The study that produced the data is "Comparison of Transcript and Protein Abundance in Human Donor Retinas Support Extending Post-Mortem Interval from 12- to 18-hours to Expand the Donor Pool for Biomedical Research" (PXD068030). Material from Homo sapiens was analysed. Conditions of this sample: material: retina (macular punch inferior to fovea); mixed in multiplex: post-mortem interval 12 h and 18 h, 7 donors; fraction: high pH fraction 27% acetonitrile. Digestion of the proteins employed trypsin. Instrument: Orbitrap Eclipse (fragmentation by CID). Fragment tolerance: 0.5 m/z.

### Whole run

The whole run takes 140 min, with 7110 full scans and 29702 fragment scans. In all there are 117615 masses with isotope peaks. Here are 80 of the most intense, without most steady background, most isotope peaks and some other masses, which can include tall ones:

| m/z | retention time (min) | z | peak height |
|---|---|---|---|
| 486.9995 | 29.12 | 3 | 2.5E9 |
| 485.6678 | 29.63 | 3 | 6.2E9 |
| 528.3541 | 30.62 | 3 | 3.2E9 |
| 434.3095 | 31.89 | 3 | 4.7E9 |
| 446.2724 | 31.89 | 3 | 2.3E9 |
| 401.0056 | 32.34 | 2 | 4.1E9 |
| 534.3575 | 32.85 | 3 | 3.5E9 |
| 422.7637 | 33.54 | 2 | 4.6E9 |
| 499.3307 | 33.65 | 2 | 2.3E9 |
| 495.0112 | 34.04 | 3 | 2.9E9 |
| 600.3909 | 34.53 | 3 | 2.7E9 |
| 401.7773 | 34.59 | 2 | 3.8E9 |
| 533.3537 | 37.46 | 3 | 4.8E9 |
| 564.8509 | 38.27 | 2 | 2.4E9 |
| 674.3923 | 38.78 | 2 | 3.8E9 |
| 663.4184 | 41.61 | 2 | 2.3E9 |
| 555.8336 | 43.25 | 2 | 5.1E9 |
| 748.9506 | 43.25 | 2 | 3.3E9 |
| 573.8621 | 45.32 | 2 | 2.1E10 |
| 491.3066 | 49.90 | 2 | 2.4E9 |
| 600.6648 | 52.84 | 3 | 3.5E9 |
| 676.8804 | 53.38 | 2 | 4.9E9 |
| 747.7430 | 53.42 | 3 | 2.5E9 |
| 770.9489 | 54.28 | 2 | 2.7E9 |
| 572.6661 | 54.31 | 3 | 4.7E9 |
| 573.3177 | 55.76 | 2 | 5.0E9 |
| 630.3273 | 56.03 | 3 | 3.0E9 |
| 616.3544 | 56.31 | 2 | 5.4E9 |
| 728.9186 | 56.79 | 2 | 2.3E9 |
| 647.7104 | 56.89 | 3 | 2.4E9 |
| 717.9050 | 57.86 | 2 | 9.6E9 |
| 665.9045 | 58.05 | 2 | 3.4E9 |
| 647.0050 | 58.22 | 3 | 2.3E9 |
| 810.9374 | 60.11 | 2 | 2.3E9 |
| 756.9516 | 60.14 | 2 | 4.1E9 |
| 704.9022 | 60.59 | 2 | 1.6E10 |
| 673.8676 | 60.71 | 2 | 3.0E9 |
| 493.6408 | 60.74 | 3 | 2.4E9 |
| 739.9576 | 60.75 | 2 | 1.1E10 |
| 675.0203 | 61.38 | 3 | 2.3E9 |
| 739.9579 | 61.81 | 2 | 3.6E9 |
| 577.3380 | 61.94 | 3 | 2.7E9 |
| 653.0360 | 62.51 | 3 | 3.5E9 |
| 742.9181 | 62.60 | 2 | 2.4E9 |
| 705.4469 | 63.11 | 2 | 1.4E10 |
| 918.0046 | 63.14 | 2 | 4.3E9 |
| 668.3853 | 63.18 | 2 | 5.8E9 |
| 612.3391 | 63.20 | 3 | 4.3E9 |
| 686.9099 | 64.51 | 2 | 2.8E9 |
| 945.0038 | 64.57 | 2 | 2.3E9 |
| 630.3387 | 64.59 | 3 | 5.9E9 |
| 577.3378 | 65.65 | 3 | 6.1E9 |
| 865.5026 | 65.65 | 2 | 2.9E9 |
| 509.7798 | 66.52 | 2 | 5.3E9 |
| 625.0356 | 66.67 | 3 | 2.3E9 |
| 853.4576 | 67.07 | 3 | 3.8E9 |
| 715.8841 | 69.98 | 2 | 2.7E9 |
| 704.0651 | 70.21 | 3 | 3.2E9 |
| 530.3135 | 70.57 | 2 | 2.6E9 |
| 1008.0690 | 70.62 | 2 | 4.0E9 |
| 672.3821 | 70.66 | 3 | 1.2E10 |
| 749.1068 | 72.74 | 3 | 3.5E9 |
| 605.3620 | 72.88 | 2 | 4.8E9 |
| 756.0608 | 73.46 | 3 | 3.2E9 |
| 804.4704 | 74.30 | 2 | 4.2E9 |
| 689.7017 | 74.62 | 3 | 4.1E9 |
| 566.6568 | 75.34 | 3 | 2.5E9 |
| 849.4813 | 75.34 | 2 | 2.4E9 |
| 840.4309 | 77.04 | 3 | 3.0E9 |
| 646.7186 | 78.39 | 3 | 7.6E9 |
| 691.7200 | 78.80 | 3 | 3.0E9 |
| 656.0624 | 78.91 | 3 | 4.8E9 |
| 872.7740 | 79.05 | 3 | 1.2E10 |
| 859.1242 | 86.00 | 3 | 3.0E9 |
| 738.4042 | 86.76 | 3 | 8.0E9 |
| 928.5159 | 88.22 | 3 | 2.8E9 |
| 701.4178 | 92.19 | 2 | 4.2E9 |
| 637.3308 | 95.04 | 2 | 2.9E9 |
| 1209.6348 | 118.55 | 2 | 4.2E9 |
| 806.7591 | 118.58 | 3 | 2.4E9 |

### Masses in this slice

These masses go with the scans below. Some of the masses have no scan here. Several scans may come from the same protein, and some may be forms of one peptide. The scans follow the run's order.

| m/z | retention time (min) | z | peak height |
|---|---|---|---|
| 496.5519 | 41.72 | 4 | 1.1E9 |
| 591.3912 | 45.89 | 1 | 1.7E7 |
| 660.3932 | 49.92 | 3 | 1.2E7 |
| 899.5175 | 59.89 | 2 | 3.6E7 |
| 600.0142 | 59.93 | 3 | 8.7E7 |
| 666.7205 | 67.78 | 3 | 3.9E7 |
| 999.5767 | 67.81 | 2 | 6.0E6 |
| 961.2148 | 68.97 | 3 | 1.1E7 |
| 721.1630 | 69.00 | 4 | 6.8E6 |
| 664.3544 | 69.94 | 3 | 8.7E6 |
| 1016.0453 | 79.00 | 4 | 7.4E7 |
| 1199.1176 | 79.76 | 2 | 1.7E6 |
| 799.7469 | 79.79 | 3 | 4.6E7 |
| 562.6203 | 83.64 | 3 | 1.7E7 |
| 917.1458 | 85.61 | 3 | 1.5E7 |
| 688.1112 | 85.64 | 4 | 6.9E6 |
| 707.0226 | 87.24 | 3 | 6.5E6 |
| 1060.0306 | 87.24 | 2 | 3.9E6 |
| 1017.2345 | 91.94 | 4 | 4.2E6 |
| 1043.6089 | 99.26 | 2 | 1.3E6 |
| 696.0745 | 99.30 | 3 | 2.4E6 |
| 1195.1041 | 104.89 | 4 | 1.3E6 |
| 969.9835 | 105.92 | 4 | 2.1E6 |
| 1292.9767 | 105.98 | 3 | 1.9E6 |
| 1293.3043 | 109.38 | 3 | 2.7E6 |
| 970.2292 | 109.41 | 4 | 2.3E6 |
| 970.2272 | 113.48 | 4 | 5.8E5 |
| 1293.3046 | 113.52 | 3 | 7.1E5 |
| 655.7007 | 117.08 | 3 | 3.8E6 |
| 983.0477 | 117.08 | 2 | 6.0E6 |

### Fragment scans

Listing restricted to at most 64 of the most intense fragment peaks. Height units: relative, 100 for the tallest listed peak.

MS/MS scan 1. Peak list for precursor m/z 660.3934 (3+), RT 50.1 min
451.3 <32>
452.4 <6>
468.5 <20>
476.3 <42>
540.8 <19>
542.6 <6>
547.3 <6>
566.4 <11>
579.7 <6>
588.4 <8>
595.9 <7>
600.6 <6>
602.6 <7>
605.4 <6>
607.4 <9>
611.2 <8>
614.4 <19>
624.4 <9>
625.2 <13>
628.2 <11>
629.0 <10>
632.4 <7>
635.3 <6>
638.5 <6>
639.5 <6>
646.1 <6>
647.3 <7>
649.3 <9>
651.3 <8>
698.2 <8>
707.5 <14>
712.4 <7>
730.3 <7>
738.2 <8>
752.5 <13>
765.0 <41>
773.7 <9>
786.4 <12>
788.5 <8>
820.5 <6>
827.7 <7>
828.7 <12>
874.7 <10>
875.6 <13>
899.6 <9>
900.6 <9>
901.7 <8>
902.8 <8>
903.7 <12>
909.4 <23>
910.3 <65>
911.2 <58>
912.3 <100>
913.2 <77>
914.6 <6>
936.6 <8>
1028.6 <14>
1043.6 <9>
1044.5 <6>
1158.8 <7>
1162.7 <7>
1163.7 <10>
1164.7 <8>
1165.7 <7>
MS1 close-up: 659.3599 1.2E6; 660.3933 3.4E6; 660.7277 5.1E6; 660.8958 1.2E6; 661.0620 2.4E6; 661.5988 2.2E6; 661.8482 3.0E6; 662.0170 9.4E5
Fragment annotation:
* 451.3 = y1
* 566.4 = y2
* 752.5 = y4
* 899.6 = y5
* 1028.6 = y6
* 788.5 = y8++
* 476.3 = b3++
* 540.8 = b4++
* 614.4 = b5++
* 707.5 = b7++
* 765.0 = b8++
* 452.4 = y1 isotope
First choice: [TMTpro]-VK[TMTpro]DEFSVDK[TMTpro] [high, 99%]
Protein: Microtubule-associated protein 2 (MAP2, P11137)

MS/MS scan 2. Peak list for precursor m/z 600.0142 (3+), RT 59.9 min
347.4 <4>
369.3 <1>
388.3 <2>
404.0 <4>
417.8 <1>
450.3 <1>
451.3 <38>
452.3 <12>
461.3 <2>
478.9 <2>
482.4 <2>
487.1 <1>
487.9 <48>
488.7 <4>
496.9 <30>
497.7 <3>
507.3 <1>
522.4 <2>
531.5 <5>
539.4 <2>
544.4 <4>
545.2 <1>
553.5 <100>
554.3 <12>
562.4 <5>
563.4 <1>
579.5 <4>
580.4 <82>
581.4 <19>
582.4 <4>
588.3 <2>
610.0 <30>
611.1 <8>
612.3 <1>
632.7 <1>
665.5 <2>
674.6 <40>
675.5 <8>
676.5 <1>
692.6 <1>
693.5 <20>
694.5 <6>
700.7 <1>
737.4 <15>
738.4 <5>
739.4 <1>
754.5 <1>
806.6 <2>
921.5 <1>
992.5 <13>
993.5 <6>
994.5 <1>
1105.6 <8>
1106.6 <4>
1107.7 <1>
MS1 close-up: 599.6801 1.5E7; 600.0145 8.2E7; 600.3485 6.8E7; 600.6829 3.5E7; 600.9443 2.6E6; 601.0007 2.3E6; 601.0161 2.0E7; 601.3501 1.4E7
Fragment annotation:
* 451.3 = y1
* 580.4 = y2
* 693.5 = y3
* 347.4 = y3++
* 806.6 = y4
* 404.0 = y4++
* 531.5 = y7++
* 737.4 = b4
* 992.5 = b7
* 496.9 = b7++
* 1105.6 = b8
* 553.5 = b8++
* 610.0 = b9++
* 674.6 = b10++
* 562.4 = y2-H2O
* 487.9 = b7-H2O++
* 544.4 = b8-H2O++
* 452.3 = y1 isotope
* 563.4 = y2-H2O isotope
* 581.4 = y2 isotope
* 694.5 = y3 isotope
* 738.4 = b4 isotope
* 993.5 = b7 isotope
* 1106.6 = b8 isotope
First choice: [TMTpro]-AMTEPSALIEK[TMTpro] [high, 99%]
Protein: Microtubule-associated protein 2 (MAP2, P11137)

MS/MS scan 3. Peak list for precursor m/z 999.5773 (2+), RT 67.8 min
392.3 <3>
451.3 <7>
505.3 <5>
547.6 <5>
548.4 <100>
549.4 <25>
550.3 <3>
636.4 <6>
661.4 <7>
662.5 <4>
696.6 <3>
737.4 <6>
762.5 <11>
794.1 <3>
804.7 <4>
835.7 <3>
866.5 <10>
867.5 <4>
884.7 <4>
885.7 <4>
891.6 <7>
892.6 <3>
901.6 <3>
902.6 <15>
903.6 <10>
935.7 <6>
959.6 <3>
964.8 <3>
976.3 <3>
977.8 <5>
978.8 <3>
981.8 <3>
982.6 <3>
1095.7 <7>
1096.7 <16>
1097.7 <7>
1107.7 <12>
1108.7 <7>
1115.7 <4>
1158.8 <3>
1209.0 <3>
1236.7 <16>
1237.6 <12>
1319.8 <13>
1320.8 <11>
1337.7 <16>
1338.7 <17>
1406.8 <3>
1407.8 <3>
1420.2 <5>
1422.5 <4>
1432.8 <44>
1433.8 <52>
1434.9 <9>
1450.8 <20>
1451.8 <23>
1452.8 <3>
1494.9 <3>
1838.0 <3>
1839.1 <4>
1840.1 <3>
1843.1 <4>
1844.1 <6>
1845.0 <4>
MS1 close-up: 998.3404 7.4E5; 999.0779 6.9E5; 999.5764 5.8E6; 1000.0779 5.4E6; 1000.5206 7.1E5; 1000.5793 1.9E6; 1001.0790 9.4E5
Fragment annotation:
* 451.3 = y1
* 548.4 = y2
* 661.4 = y3
* 762.5 = y4
* 891.6 = y5
* 392.3 = b1
* 505.3 = b2
* 636.4 = b3
* 737.4 = b4
* 866.5 = b5
* 1107.7 = b7
* 1236.7 = b8
* 1337.7 = b9
* 1450.8 = b10
* 1115.7 = y7-NH3
* 1319.8 = b9-H2O
* 1432.8 = b10-H2O
* 1433.8 = b10-NH3
* 549.4 = y2 isotope
* 867.5 = b5 isotope
* 892.6 = y5 isotope
* 1108.7 = b7 isotope
* 1237.6 = b8 isotope
* 1320.8 = b9-H2O isotope
* 1434.9 = b10-NH3 isotope
First choice: [TMTpro]-SIMTEQLETIPK[TMTpro] [high, 99%]
Protein: Microtubule-associated protein 2 (MAP2, P11137)

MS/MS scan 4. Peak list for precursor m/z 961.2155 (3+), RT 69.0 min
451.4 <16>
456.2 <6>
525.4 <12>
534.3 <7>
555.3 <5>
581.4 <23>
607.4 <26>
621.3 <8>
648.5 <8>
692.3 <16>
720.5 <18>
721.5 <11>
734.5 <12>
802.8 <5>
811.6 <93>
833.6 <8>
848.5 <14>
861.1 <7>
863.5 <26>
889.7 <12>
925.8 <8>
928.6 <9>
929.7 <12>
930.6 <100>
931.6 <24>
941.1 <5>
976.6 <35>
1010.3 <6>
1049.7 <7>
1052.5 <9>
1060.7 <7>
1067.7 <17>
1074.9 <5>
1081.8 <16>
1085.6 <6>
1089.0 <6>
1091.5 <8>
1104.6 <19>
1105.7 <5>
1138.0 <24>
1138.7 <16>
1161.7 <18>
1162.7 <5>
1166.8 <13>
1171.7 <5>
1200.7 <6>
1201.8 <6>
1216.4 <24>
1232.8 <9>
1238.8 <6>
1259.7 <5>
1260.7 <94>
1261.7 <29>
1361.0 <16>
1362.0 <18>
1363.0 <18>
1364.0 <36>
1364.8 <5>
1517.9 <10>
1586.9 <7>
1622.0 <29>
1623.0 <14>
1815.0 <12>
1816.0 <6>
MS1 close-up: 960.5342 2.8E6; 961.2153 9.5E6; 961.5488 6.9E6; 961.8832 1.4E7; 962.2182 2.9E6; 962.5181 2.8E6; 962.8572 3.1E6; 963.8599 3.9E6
Fragment annotation:
* 451.4 = y1
* 607.4 = y3
* 720.5 = y4
* 833.6 = y5
* 930.6 = y6
* 1067.7 = y7
* 534.3 = y7++
* 1166.8 = y8
* 648.5 = y9++
* 1622.0 = y12
* 811.6 = y12++
* 861.1 = y13++
* 889.7 = y14++
* 1010.3 = y16++
* 1074.9 = y17++
* 1238.8 = y20++
* 621.3 = b3
* 734.5 = b4
* 863.5 = b5
* 1104.6 = b7
* 1161.7 = b8
* 581.4 = b8++
* 1260.7 = b9
* 1586.9 = b12
* 1815.0 = b14
* 1081.8 = b17++
* 1138.0 = b18++
* 1216.4 = b20++
* 1049.7 = y7-H2O
* 1232.8 = a9
* 976.6 = b6 or b15++
* 721.5 = y4 isotope
* 931.6 = y6 isotope
* 1105.7 = b7 isotope
* 1162.7 = b8 isotope
* 1261.7 = b9 isotope
* 1623.0 = y12 isotope
* 1816.0 = b14 isotope
First choice: [TMTpro]-TTNIELQGVPNDEVHPLLGVK[TMTpro] [high, 99%]
Protein: Retinoblastoma-binding protein 5 (RBBP5, Q15291)

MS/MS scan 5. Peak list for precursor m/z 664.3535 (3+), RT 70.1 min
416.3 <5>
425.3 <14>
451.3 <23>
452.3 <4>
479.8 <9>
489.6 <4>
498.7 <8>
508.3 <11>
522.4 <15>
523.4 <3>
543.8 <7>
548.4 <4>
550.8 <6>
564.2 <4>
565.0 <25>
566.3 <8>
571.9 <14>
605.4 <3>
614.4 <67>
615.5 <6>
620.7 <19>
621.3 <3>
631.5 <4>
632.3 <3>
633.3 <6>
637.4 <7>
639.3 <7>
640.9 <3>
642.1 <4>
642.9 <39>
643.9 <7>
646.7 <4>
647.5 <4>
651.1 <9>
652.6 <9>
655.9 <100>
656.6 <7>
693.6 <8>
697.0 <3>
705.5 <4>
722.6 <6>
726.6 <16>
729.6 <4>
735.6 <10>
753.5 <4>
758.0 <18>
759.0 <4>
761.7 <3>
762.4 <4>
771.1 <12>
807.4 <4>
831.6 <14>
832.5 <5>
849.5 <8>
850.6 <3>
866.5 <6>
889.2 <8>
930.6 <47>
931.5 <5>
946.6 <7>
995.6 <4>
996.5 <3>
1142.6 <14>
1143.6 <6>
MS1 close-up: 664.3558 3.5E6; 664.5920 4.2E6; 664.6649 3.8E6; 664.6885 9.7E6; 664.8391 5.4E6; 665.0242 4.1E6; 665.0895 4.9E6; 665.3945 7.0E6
Fragment annotation:
* 451.3 = y1
* 522.4 = y2
* 849.5 = y5
* 425.3 = y5++
* 693.6 = y9++
* 753.5 = b3
* 866.5 = b4
* 995.6 = b5
* 1142.6 = b6
* 571.9 = b6++
* 620.7 = b7++
* 735.6 = b9++
* 771.1 = b10++
* 726.6 = b9-H2O++
* 452.3 = y1 isotope
* 523.4 = y2 isotope
* 850.6 = y5 isotope
* 1143.6 = b6 isotope
First choice: [TMTpro]-DWFIEM[Oxidation]PTEAK[TMTpro] [high, 99%]
Protein: Microtubule-associated protein 2 (MAP2, P11137)

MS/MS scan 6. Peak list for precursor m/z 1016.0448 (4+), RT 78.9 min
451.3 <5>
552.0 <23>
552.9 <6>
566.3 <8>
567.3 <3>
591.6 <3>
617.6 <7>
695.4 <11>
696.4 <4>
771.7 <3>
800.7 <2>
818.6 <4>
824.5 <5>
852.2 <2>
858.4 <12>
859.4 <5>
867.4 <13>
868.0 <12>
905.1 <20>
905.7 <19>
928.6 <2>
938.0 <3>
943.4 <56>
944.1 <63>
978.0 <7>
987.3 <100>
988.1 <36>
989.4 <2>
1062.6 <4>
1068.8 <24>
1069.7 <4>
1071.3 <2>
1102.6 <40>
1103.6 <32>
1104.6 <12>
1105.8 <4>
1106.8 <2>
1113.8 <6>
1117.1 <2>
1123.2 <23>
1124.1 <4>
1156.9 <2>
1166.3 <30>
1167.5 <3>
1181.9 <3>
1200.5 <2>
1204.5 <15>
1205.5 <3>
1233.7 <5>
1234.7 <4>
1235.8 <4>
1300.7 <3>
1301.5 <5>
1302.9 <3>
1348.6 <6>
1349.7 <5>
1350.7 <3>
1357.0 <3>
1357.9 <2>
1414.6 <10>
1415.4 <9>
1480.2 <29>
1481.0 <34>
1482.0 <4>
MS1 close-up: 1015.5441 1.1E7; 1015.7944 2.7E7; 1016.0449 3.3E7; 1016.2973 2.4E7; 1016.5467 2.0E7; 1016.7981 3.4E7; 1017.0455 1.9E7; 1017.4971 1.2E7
Fragment annotation:
* 451.3 = y1
* 566.3 = y2
* 695.4 = y3
* 858.4 = y4
* 1102.6 = y6
* 552.0 = y6++
* 1233.7 = y7
* 1348.6 = y8
* 928.6 = b8++
* 1156.9 = b14++
* 1235.8 = b16++
* 867.4 = b17+++
* 1357.0 = b18++
* 905.1 = b18+++
* 1414.6 = b19++
* 943.4 = b19+++
* 1480.2 = b20++
* 567.3 = y2 isotope
* 696.4 = y3 isotope
* 859.4 = y4 isotope
* 1103.6 = y6 isotope
* 1234.7 = y7 isotope
* 1349.7 = y8 isotope
First choice: [TMTpro]-VDDK[TMTpro]DK[TMTpro]IEGVGAATSAELDMPFYEDK[TMTpro] via the M+1 peak [high, 99%]
Protein: Microtubule-associated protein 2 (MAP2, P11137)

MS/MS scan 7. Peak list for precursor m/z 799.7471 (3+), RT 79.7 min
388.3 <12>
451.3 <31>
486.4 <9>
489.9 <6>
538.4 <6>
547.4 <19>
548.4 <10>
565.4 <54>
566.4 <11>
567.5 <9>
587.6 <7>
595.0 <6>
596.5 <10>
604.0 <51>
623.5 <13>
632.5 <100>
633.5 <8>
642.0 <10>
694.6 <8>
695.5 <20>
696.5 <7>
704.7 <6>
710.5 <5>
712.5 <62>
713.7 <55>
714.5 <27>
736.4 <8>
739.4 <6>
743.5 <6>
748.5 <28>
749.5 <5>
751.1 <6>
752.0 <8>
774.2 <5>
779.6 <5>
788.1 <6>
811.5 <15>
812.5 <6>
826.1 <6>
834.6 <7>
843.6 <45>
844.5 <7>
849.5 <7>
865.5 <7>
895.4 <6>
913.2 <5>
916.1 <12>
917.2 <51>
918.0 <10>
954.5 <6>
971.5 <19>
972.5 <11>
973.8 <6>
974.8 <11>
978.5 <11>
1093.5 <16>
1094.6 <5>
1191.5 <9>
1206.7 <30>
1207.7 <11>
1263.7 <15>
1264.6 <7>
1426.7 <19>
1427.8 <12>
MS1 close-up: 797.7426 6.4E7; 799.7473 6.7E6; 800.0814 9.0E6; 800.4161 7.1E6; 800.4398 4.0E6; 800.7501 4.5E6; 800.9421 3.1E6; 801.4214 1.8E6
Fragment annotation:
* 451.3 = y1
* 565.4 = y2
* 712.5 = y3
* 811.5 = y4
* 971.5 = y5
* 486.4 = y5++
* 1191.5 = y7
* 596.5 = y7++
* 710.5 = y9++
* 895.4 = y12++
* 736.4 = b4
* 849.5 = b5
* 978.5 = b6
* 1093.5 = b7
* 1206.7 = b8
* 604.0 = b8++
* 1263.7 = b9
* 632.5 = b9++
* 1426.7 = b10
* 713.7 = b10++
* 843.6 = b12++
* 917.2 = b13++
* 695.5 = y3-NH3
* 954.5 = y5-NH3
* 538.4 = b7-H2O++
* 623.5 = b9-H2O++
* 834.6 = b12-H2O++
* 547.4 = b7++ or y2-H2O
* 566.4 = y2 isotope
* 696.5 = y3-NH3 isotope
* 812.5 = y4 isotope
* 972.5 = y5 isotope
* 1094.6 = b7 isotope
* 1207.7 = b8 isotope
* 1264.6 = b9 isotope
* 1427.8 = b10 isotope
First choice: [TMTpro]-TDSQLEDLGYC[Carbamidomethyl]VFNK[TMTpro] [high, 99%]
Protein: Microtubule-associated protein 2 (MAP2, P11137)

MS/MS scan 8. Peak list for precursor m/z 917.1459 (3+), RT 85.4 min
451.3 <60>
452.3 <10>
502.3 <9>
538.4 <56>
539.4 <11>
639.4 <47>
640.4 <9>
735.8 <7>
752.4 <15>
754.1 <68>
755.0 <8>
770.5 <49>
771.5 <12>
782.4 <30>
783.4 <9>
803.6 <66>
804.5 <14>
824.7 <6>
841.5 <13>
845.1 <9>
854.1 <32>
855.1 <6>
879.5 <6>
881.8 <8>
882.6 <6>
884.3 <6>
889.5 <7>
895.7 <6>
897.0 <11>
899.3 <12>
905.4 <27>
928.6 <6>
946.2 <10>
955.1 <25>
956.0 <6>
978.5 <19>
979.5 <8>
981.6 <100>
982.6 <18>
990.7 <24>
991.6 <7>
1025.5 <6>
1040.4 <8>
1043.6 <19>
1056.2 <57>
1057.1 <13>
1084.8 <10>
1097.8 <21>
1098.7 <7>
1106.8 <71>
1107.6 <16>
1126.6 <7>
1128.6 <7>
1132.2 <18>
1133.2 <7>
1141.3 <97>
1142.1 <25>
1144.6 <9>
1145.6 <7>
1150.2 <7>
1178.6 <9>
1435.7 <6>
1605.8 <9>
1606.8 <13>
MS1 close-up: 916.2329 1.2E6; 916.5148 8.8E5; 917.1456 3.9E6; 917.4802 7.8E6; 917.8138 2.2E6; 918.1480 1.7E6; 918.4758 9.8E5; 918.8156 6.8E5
Fragment annotation:
* 451.3 = y1
* 538.4 = y2
* 639.4 = y3
* 770.5 = y4
* 841.5 = y5
* 928.6 = y6
* 1043.6 = y7
* 1144.6 = y8
* 782.4 = b4
* 879.5 = b5
* 978.5 = b6
* 1178.6 = b8
* 1435.7 = b10
* 754.1 = b11++
* 1605.8 = b12
* 803.6 = b12++
* 854.1 = b13++
* 955.1 = b15++
* 990.7 = b16++
* 1056.2 = b17++
* 1106.8 = b18++
* 752.4 = y4-H2O
* 1025.5 = y7-H2O
* 1126.6 = y8-H2O
* 845.1 = b13-H2O++
* 946.2 = b15-H2O++
* 981.6 = b16-H2O++
* 1097.8 = b18-H2O++
* 1141.3 = b19-H2O++
* 452.3 = y1 isotope
* 539.4 = y2 isotope
* 640.4 = y3 isotope
* 771.5 = y4 isotope
* 783.4 = b4 isotope
* 979.5 = b6 isotope
* 1145.6 = y8 isotope
First choice: [TMTpro]-QDSFPVSLEQAVTDSAMTSK[TMTpro] [high, 99%]
Protein: Microtubule-associated protein 2 (MAP2, P11137)

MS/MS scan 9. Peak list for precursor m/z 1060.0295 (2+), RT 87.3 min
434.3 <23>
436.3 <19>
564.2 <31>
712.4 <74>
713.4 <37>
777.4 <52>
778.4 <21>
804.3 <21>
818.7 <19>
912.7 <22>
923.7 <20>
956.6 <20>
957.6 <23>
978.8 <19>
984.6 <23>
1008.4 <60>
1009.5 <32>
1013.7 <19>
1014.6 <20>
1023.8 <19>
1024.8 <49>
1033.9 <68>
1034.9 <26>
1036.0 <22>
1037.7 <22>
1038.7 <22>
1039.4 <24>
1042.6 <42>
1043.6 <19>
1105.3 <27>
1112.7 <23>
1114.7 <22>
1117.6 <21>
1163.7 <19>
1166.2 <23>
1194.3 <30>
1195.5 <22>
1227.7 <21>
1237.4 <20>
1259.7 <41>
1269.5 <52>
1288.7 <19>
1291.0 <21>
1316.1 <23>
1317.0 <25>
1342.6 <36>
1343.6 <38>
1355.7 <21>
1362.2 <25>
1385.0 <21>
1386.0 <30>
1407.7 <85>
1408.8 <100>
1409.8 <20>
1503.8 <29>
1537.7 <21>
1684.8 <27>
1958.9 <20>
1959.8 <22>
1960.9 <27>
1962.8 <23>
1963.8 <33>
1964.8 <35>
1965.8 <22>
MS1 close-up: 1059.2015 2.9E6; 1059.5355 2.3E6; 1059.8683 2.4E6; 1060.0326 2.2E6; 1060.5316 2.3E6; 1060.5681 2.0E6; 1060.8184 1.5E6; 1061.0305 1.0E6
Fragment annotation:
* 777.4 = y6
* 1163.7 = y10
* 1407.7 = y12
* 436.3 = b1
* 712.4 = b3
* 956.6 = b5
* 1013.7 = b6
* 1114.7 = b7
* 1227.7 = b8
* 1342.6 = b9
* 713.4 = b3 isotope
* 778.4 = y6 isotope
* 1343.6 = b9 isotope
First choice: [TMTpro]-MFEPFGTIDEC[Carbamidomethyl]TVLR [fairly high, 90%]
Protein: CUGBP Elav-like family member 3 (CELF3, Q5SZQ8)

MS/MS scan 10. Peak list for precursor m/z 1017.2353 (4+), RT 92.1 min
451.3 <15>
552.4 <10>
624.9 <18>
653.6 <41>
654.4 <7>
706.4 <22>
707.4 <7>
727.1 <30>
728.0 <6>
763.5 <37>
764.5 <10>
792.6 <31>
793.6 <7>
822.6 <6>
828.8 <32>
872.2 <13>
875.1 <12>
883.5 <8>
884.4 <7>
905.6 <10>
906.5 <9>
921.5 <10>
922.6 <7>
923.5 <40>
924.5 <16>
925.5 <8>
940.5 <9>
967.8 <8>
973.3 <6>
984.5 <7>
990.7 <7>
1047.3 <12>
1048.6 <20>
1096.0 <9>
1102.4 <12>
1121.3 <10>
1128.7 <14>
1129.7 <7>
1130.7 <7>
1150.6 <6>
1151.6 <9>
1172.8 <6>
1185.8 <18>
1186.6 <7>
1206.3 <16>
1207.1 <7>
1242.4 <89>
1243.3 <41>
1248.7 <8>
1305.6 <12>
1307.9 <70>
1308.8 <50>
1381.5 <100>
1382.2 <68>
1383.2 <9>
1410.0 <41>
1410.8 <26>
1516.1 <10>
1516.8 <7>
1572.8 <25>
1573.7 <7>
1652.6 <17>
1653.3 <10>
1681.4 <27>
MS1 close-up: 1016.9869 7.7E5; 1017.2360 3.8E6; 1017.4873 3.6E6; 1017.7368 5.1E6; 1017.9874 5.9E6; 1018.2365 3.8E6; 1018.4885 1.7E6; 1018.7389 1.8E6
Fragment annotation:
* 451.3 = y1
* 552.4 = y2
* 706.4 = y4
* 763.5 = y5
* 923.5 = y6
* 1151.6 = y8
* 1248.7 = y9
* 624.9 = y9++
* 1305.6 = y10
* 653.6 = y10++
* 727.1 = y11++
* 792.6 = y12++
* 1096.0 = y17++
* 1047.3 = b16++
* 1128.7 = b17++
* 1185.8 = b18++
* 1242.4 = b19++
* 1307.9 = b20++
* 1381.5 = b21++
* 1410.0 = b22++
* 1516.1 = b24++
* 1652.6 = b26++
* 905.6 = y6-H2O
* 1172.8 = y19-H2O++
* 707.4 = y4 isotope
* 764.5 = y5 isotope
* 924.5 = y6 isotope
First choice: [TMTpro]-LFPN[Deamidated]SLDQTDMHGDSEYNIMFGPDIC[Carbamidomethyl]GPGTK[TMTpro] [low, 50%]; else [TMTpro]-LFPNSLDQTDMHGDSEYN[Deamidated]IMFGPDIC[Carbamidomethyl]GPGTK[TMTpro] [very low, 20%]; else [TMTpro]-LFPNSLDQ[Deamidated]TDMHGDSEYNIMFGPDIC[Carbamidomethyl]GPGTK[TMTpro] [very low, 10%]
Protein: Calreticulin (CALR, P27797), if the peptide is right

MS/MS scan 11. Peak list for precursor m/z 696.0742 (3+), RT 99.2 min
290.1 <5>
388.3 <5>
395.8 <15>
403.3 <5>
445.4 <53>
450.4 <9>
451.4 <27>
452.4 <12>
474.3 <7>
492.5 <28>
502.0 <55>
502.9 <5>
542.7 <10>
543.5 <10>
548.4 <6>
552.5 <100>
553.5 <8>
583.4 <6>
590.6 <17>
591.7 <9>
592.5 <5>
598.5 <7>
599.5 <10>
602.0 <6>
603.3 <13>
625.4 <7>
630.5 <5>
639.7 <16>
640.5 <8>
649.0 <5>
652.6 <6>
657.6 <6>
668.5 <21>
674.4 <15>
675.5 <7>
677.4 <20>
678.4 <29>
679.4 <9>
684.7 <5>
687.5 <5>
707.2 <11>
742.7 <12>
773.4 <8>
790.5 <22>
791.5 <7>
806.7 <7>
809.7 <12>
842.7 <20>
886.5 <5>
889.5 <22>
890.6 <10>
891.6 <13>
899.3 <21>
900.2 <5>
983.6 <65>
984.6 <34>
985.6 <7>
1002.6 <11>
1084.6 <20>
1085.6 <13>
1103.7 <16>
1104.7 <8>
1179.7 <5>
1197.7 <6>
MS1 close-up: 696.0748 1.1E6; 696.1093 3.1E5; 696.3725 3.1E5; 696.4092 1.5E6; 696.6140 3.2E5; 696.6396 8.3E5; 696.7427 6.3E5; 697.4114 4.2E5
Fragment annotation:
* 290.1 = y2
* 403.3 = y3
* 474.3 = y4
* 603.3 = y5
* 674.4 = y6
* 773.4 = y7
* 886.5 = y8
* 983.6 = y9
* 492.5 = y9++
* 1084.6 = y10
* 542.7 = y10++
* 1197.7 = y11
* 599.5 = y11++
* 677.4 = b4
* 790.5 = b5
* 395.8 = b5++
* 889.5 = b6
* 1002.6 = b7
* 502.0 = b7++
* 1103.7 = b8
* 552.5 = b8++
* 657.6 = b10++
* 707.2 = b11++
* 742.7 = b12++
* 842.7 = b14++
* 899.3 = b15++
* 1179.7 = y11-H2O
* 590.6 = y11-H2O++
* 445.4 = b6++ or b2-H2O
* 675.5 = y6 isotope
* 791.5 = b5 isotope
* 890.6 = b6 isotope
* 984.6 = y9 isotope
* 1085.6 = y10 isotope
* 1104.7 = b8 isotope
First choice: [TMTpro]-GTVDIVLTPLVAEALDR [high, 99%]
Protein: Bridge-like lipid transfer protein family member 1 (BLTP1, Q2LD37)

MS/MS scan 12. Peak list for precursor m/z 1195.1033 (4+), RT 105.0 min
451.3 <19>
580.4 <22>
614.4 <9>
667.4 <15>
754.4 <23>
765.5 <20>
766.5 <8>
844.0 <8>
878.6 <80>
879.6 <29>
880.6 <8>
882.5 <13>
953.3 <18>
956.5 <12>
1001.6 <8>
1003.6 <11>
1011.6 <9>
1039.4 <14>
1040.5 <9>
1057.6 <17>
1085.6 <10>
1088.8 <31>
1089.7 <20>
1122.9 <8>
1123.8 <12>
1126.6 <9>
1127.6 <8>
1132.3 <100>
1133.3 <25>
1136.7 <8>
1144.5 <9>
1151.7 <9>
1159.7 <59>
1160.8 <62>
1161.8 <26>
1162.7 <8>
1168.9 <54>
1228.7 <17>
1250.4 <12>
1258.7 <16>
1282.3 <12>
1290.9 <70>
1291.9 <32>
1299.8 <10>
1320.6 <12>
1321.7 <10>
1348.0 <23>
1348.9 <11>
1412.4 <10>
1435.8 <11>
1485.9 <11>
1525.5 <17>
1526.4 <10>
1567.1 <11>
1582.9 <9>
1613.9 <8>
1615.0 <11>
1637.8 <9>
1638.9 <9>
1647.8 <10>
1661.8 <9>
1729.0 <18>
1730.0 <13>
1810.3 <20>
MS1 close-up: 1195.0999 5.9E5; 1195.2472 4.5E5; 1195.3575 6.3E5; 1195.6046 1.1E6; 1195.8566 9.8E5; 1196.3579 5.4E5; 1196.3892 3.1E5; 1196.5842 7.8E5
Fragment annotation:
* 451.3 = y1
* 580.4 = y2
* 667.4 = y3
* 754.4 = y4
* 882.5 = y6
* 1011.6 = y7
* 1126.6 = y8
* 844.0 = y13++
* 1132.3 = y19++
* 1160.8 = y20++
* 1290.9 = y22++
* 1348.0 = y23++
* 1412.4 = y24++
* 1525.5 = y26++
* 1582.9 = y27++
* 1810.3 = y31++
* 765.5 = b4
* 878.6 = b5
* 1088.8 = b7
* 1159.7 = b8
* 1613.9 = b12
* 1729.0 = b13
* 1122.9 = y19-H2O++
* 1151.7 = y20-H2O++
* 766.5 = b4 isotope
* 879.6 = b5 isotope
* 1089.7 = b7 isotope
* 1127.6 = y8 isotope
* 1730.0 = b13 isotope
First choice: [TMTpro]-ALLYLPIAPEVEDPEENPYGPPPDAVQTSLMDEGASSEK[TMTpro] [high, 99%]
Protein: Retinoblastoma-binding protein 5 (RBBP5, Q15291)

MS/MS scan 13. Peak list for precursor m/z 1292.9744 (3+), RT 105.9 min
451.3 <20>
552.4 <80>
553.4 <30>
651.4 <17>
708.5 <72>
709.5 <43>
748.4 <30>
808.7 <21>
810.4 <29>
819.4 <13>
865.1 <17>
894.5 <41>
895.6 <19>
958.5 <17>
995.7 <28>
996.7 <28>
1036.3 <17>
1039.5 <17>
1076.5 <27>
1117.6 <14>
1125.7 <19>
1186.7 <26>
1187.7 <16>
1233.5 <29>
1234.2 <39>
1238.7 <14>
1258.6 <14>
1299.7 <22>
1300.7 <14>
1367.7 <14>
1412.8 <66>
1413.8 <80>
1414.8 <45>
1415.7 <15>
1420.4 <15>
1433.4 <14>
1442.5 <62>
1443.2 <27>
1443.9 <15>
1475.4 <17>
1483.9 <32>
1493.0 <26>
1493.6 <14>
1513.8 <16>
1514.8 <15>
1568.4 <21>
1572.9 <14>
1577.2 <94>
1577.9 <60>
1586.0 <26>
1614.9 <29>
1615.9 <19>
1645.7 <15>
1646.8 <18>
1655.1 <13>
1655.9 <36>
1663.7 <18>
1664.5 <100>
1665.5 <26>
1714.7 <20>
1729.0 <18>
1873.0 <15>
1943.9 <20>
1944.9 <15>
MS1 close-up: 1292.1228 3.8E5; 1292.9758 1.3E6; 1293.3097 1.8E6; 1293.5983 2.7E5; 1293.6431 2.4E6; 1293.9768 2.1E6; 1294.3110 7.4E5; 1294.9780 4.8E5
Fragment annotation:
* 451.3 = y1
* 552.4 = y2
* 651.4 = y3
* 708.5 = y4
* 894.5 = y5
* 995.7 = y6
* 1238.7 = y8
* 1125.7 = y17++
* 1233.5 = y19++
* 1664.5 = y26++
* 1714.7 = y27++
* 810.4 = b5
* 1039.5 = b7
* 1186.7 = b8
* 1299.7 = b9
* 1412.8 = b10
* 1513.8 = b11
* 553.4 = y2 isotope
* 709.5 = y4 isotope
* 895.6 = y5 isotope
* 1187.7 = b8 isotope
* 1300.7 = b9 isotope
* 1514.8 = b11 isotope
First choice: [TMTpro]-SGTIFDNFLITNDEAYAEEFGNETWGVTK[TMTpro] [high, 99%]
Protein: Calreticulin (CALR, P27797)

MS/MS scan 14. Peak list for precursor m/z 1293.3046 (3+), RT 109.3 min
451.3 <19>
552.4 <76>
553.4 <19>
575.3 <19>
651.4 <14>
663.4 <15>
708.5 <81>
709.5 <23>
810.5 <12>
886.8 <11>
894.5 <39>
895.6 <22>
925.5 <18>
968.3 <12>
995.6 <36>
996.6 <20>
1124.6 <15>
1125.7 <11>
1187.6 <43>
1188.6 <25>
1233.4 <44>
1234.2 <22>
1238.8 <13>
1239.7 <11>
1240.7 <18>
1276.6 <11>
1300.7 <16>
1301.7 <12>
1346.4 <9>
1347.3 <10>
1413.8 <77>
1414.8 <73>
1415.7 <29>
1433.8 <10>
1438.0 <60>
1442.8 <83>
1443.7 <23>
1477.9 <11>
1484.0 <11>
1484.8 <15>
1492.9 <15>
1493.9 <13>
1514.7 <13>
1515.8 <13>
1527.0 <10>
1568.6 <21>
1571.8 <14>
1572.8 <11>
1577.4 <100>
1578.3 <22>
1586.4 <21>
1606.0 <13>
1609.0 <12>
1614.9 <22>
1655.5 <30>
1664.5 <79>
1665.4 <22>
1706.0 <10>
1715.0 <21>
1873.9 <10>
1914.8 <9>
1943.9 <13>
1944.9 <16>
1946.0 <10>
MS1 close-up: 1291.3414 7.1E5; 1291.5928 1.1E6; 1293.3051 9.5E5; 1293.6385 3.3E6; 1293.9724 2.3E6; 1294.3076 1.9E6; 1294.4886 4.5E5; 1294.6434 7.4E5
Against scan 13, this peptide measures about 0.99 Da heavier. The peaks in common include that scan's y1, y2, y3, y4, y5, y6, y8 and y19++.
Fragment annotation:
* 451.3 = y1
* 552.4 = y2
* 651.4 = y3
* 708.5 = y4
* 894.5 = y5
* 995.6 = y6
* 1124.6 = y7
* 1238.8 = y8
* 1442.8 = y10
* 1571.8 = y11
* 968.3 = y14++
* 1233.4 = y19++
* 1346.4 = y21++
* 663.4 = b4
* 810.5 = b5
* 925.5 = b6
* 1187.6 = b8
* 1300.7 = b9
* 1413.8 = b10
* 1514.7 = b11
* 1943.9 = b15
* 1492.9 = b24++
* 553.4 = y2 isotope
* 709.5 = y4 isotope
* 895.6 = y5 isotope
* 996.6 = y6 isotope
* 1188.6 = b8 isotope
* 1239.7 = y8 isotope
* 1301.7 = b9 isotope
* 1414.8 = b10 isotope
* 1443.7 = y10 isotope
* 1515.8 = b11 isotope
* 1572.8 = y11 isotope
* 1944.9 = b15 isotope
First choice: [TMTpro]-SGTIFDN[Deamidated]FLITNDEAYAEEFGNETWGVTK[TMTpro] [fairly high, 95%]
Protein: Calreticulin (CALR, P27797)

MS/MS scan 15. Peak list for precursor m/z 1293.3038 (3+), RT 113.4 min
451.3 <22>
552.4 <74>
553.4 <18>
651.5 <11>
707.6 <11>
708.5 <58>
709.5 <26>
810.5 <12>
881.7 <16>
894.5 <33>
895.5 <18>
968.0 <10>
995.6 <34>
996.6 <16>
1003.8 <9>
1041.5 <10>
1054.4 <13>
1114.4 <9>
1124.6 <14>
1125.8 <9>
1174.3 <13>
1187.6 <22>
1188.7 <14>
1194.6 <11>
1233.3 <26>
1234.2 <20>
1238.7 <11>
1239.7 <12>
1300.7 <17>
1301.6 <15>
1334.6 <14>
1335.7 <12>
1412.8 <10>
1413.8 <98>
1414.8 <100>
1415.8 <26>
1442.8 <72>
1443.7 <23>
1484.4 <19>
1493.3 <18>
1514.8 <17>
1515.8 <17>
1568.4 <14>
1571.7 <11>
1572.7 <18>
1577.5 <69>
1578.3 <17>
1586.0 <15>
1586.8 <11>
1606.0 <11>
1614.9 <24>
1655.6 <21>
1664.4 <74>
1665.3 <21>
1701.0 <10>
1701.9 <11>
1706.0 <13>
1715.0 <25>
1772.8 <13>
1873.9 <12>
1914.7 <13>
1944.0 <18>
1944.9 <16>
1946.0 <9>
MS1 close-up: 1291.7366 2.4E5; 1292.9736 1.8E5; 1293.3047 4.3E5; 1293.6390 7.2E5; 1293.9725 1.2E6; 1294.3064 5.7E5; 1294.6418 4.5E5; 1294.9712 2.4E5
The same precursor as scan 14, but 4 min later. Recurring here: scan 14's y5, y6, y7, y8, y10, y11, y14++ and y19++.
Fragment annotation:
* 451.3 = y1
* 552.4 = y2
* 651.5 = y3
* 708.5 = y4
* 894.5 = y5
* 995.6 = y6
* 1124.6 = y7
* 1238.7 = y8
* 1442.8 = y10
* 1571.7 = y11
* 1701.0 = y12
* 968.0 = y14++
* 1003.8 = y15++
* 1233.3 = y19++
* 810.5 = b5
* 1187.6 = b8
* 1300.7 = b9
* 1413.8 = b10
* 1514.8 = b11
* 1944.0 = b15
* 1054.4 = b16++
* 1586.0 = b25++
* 553.4 = y2 isotope
* 709.5 = y4 isotope
* 895.5 = y5 isotope
* 996.6 = y6 isotope
* 1188.7 = b8 isotope
* 1301.6 = b9 isotope
* 1414.8 = b10 isotope
* 1443.7 = y10 isotope
* 1515.8 = b11 isotope
* 1701.9 = y12 isotope
* 1944.9 = b15 isotope
First choice: [TMTpro]-SGTIFDN[Deamidated]FLITNDEAYAEEFGNETWGVTK[TMTpro] [fairly high, 95%]
Protein: Calreticulin (CALR, P27797)

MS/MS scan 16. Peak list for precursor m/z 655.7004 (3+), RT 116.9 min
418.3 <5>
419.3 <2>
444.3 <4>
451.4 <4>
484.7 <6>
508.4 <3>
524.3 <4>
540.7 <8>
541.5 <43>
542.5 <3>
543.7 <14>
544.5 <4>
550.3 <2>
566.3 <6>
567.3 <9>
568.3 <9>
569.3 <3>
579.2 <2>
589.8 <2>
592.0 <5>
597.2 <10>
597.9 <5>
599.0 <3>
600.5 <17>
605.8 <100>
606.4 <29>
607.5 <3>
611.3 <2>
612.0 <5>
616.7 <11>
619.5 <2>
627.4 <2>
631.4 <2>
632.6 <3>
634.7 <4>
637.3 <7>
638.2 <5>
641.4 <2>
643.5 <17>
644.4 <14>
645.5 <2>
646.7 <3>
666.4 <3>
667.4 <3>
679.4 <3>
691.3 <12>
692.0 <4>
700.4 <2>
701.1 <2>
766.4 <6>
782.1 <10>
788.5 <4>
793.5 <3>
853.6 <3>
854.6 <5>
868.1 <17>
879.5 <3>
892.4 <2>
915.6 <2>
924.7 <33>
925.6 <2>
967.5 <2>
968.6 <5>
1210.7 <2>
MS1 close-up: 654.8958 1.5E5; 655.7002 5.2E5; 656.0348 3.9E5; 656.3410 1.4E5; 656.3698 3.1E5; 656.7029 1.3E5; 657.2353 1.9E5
Fragment annotation:
* 566.3 = y5
* 679.4 = y6
* 766.4 = y7
* 879.5 = y8
* 788.5 = b5
* 543.7 = b8++
* 600.5 = b9++
* 782.1 = b12++
* 868.1 = b14++
* 924.7 = b15++
* 691.3 = b11-H2O++
First choice: [TMTpro]-ADPSIVQALSLYDGLV [fairly high, 90%]
Protein: Neuronal calcium sensor 1 (NCS1, P62166)

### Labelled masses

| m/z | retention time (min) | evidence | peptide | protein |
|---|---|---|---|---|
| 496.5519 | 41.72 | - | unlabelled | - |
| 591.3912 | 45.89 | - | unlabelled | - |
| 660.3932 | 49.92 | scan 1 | [TMTpro]-VK[TMTpro]DEFSVDK[TMTpro] | MAP2 |
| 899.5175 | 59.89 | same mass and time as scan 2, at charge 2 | [TMTpro]-AMTEPSALIEK[TMTpro] | MAP2 |
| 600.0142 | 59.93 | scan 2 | [TMTpro]-AMTEPSALIEK[TMTpro] | MAP2 |
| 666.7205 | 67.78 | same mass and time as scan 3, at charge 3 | [TMTpro]-SIMTEQLETIPK[TMTpro] | MAP2 |
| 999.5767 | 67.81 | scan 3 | [TMTpro]-SIMTEQLETIPK[TMTpro] | MAP2 |
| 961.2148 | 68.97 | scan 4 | [TMTpro]-TTNIELQGVPNDEVHPLLGVK[TMTpro] | RBBP5 |
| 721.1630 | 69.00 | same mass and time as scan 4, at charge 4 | [TMTpro]-TTNIELQGVPNDEVHPLLGVK[TMTpro] | RBBP5 |
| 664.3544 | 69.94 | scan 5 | [TMTpro]-DWFIEM[Oxidation]PTEAK[TMTpro] | MAP2 |
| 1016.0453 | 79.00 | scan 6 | [TMTpro]-VDDK[TMTpro]DK[TMTpro]IEGVGAATSAELDMPFYEDK[TMTpro] via the M+1 peak | MAP2 |
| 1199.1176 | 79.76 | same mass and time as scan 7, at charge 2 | [TMTpro]-TDSQLEDLGYC[Carbamidomethyl]VFNK[TMTpro] | MAP2 |
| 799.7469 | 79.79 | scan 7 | [TMTpro]-TDSQLEDLGYC[Carbamidomethyl]VFNK[TMTpro] | MAP2 |
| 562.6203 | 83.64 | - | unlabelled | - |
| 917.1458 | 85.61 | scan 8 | [TMTpro]-QDSFPVSLEQAVTDSAMTSK[TMTpro] | MAP2 |
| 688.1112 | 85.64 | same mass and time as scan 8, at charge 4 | [TMTpro]-QDSFPVSLEQAVTDSAMTSK[TMTpro] | MAP2 |
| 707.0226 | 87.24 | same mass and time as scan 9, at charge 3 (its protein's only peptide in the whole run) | [TMTpro]-MFEPFGTIDEC[Carbamidomethyl]TVLR | CELF3 (rests on one peptide) |
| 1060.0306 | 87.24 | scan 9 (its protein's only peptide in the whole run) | [TMTpro]-MFEPFGTIDEC[Carbamidomethyl]TVLR | CELF3 (rests on one peptide) |
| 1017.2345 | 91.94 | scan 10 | [TMTpro]-LFPN[Deamidated]SLDQTDMHGDSEYNIMFGPDIC[Carbamidomethyl]GPGTK[TMTpro] (only a guess) | CALR, if the peptide is right |
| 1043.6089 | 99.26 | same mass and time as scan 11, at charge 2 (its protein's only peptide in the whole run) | [TMTpro]-GTVDIVLTPLVAEALDR | BLTP1 (rests on one peptide) |
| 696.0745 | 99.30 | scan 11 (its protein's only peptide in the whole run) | [TMTpro]-GTVDIVLTPLVAEALDR | BLTP1 (rests on one peptide) |
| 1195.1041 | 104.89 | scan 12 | [TMTpro]-ALLYLPIAPEVEDPEENPYGPPPDAVQTSLMDEGASSEK[TMTpro] | RBBP5 |
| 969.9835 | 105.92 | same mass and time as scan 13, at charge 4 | [TMTpro]-SGTIFDNFLITNDEAYAEEFGNETWGVTK[TMTpro] | CALR |
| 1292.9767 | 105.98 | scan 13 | [TMTpro]-SGTIFDNFLITNDEAYAEEFGNETWGVTK[TMTpro] | CALR |
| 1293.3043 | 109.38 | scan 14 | [TMTpro]-SGTIFDN[Deamidated]FLITNDEAYAEEFGNETWGVTK[TMTpro] | CALR |
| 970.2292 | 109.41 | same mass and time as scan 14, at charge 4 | [TMTpro]-SGTIFDN[Deamidated]FLITNDEAYAEEFGNETWGVTK[TMTpro] | CALR |
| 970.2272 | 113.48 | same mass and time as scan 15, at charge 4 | [TMTpro]-SGTIFDN[Deamidated]FLITNDEAYAEEFGNETWGVTK[TMTpro] | CALR |
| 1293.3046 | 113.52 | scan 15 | [TMTpro]-SGTIFDN[Deamidated]FLITNDEAYAEEFGNETWGVTK[TMTpro] | CALR |
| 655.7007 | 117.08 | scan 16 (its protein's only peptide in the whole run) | [TMTpro]-ADPSIVQALSLYDGLV | NCS1 (rests on one peptide) |
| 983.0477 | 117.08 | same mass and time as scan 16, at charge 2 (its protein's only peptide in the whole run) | [TMTpro]-ADPSIVQALSLYDGLV | NCS1 (rests on one peptide) |

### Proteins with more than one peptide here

- Scans 1, 2, 3, 5, 6, 7 and 8: 7 peptides of Microtubule-associated protein 2 (MAP2, P11137). These scans cover residues 264-274, 496-515, 520-530, 541-566, 860-874, 925-933 and 1398-1409 of its 1827 residues.
- Scans 4 and 12: 2 peptides of Retinoblastoma-binding protein 5 (RBBP5, Q15291). These scans cover residues 398-436 and 454-474 of its 538 residues.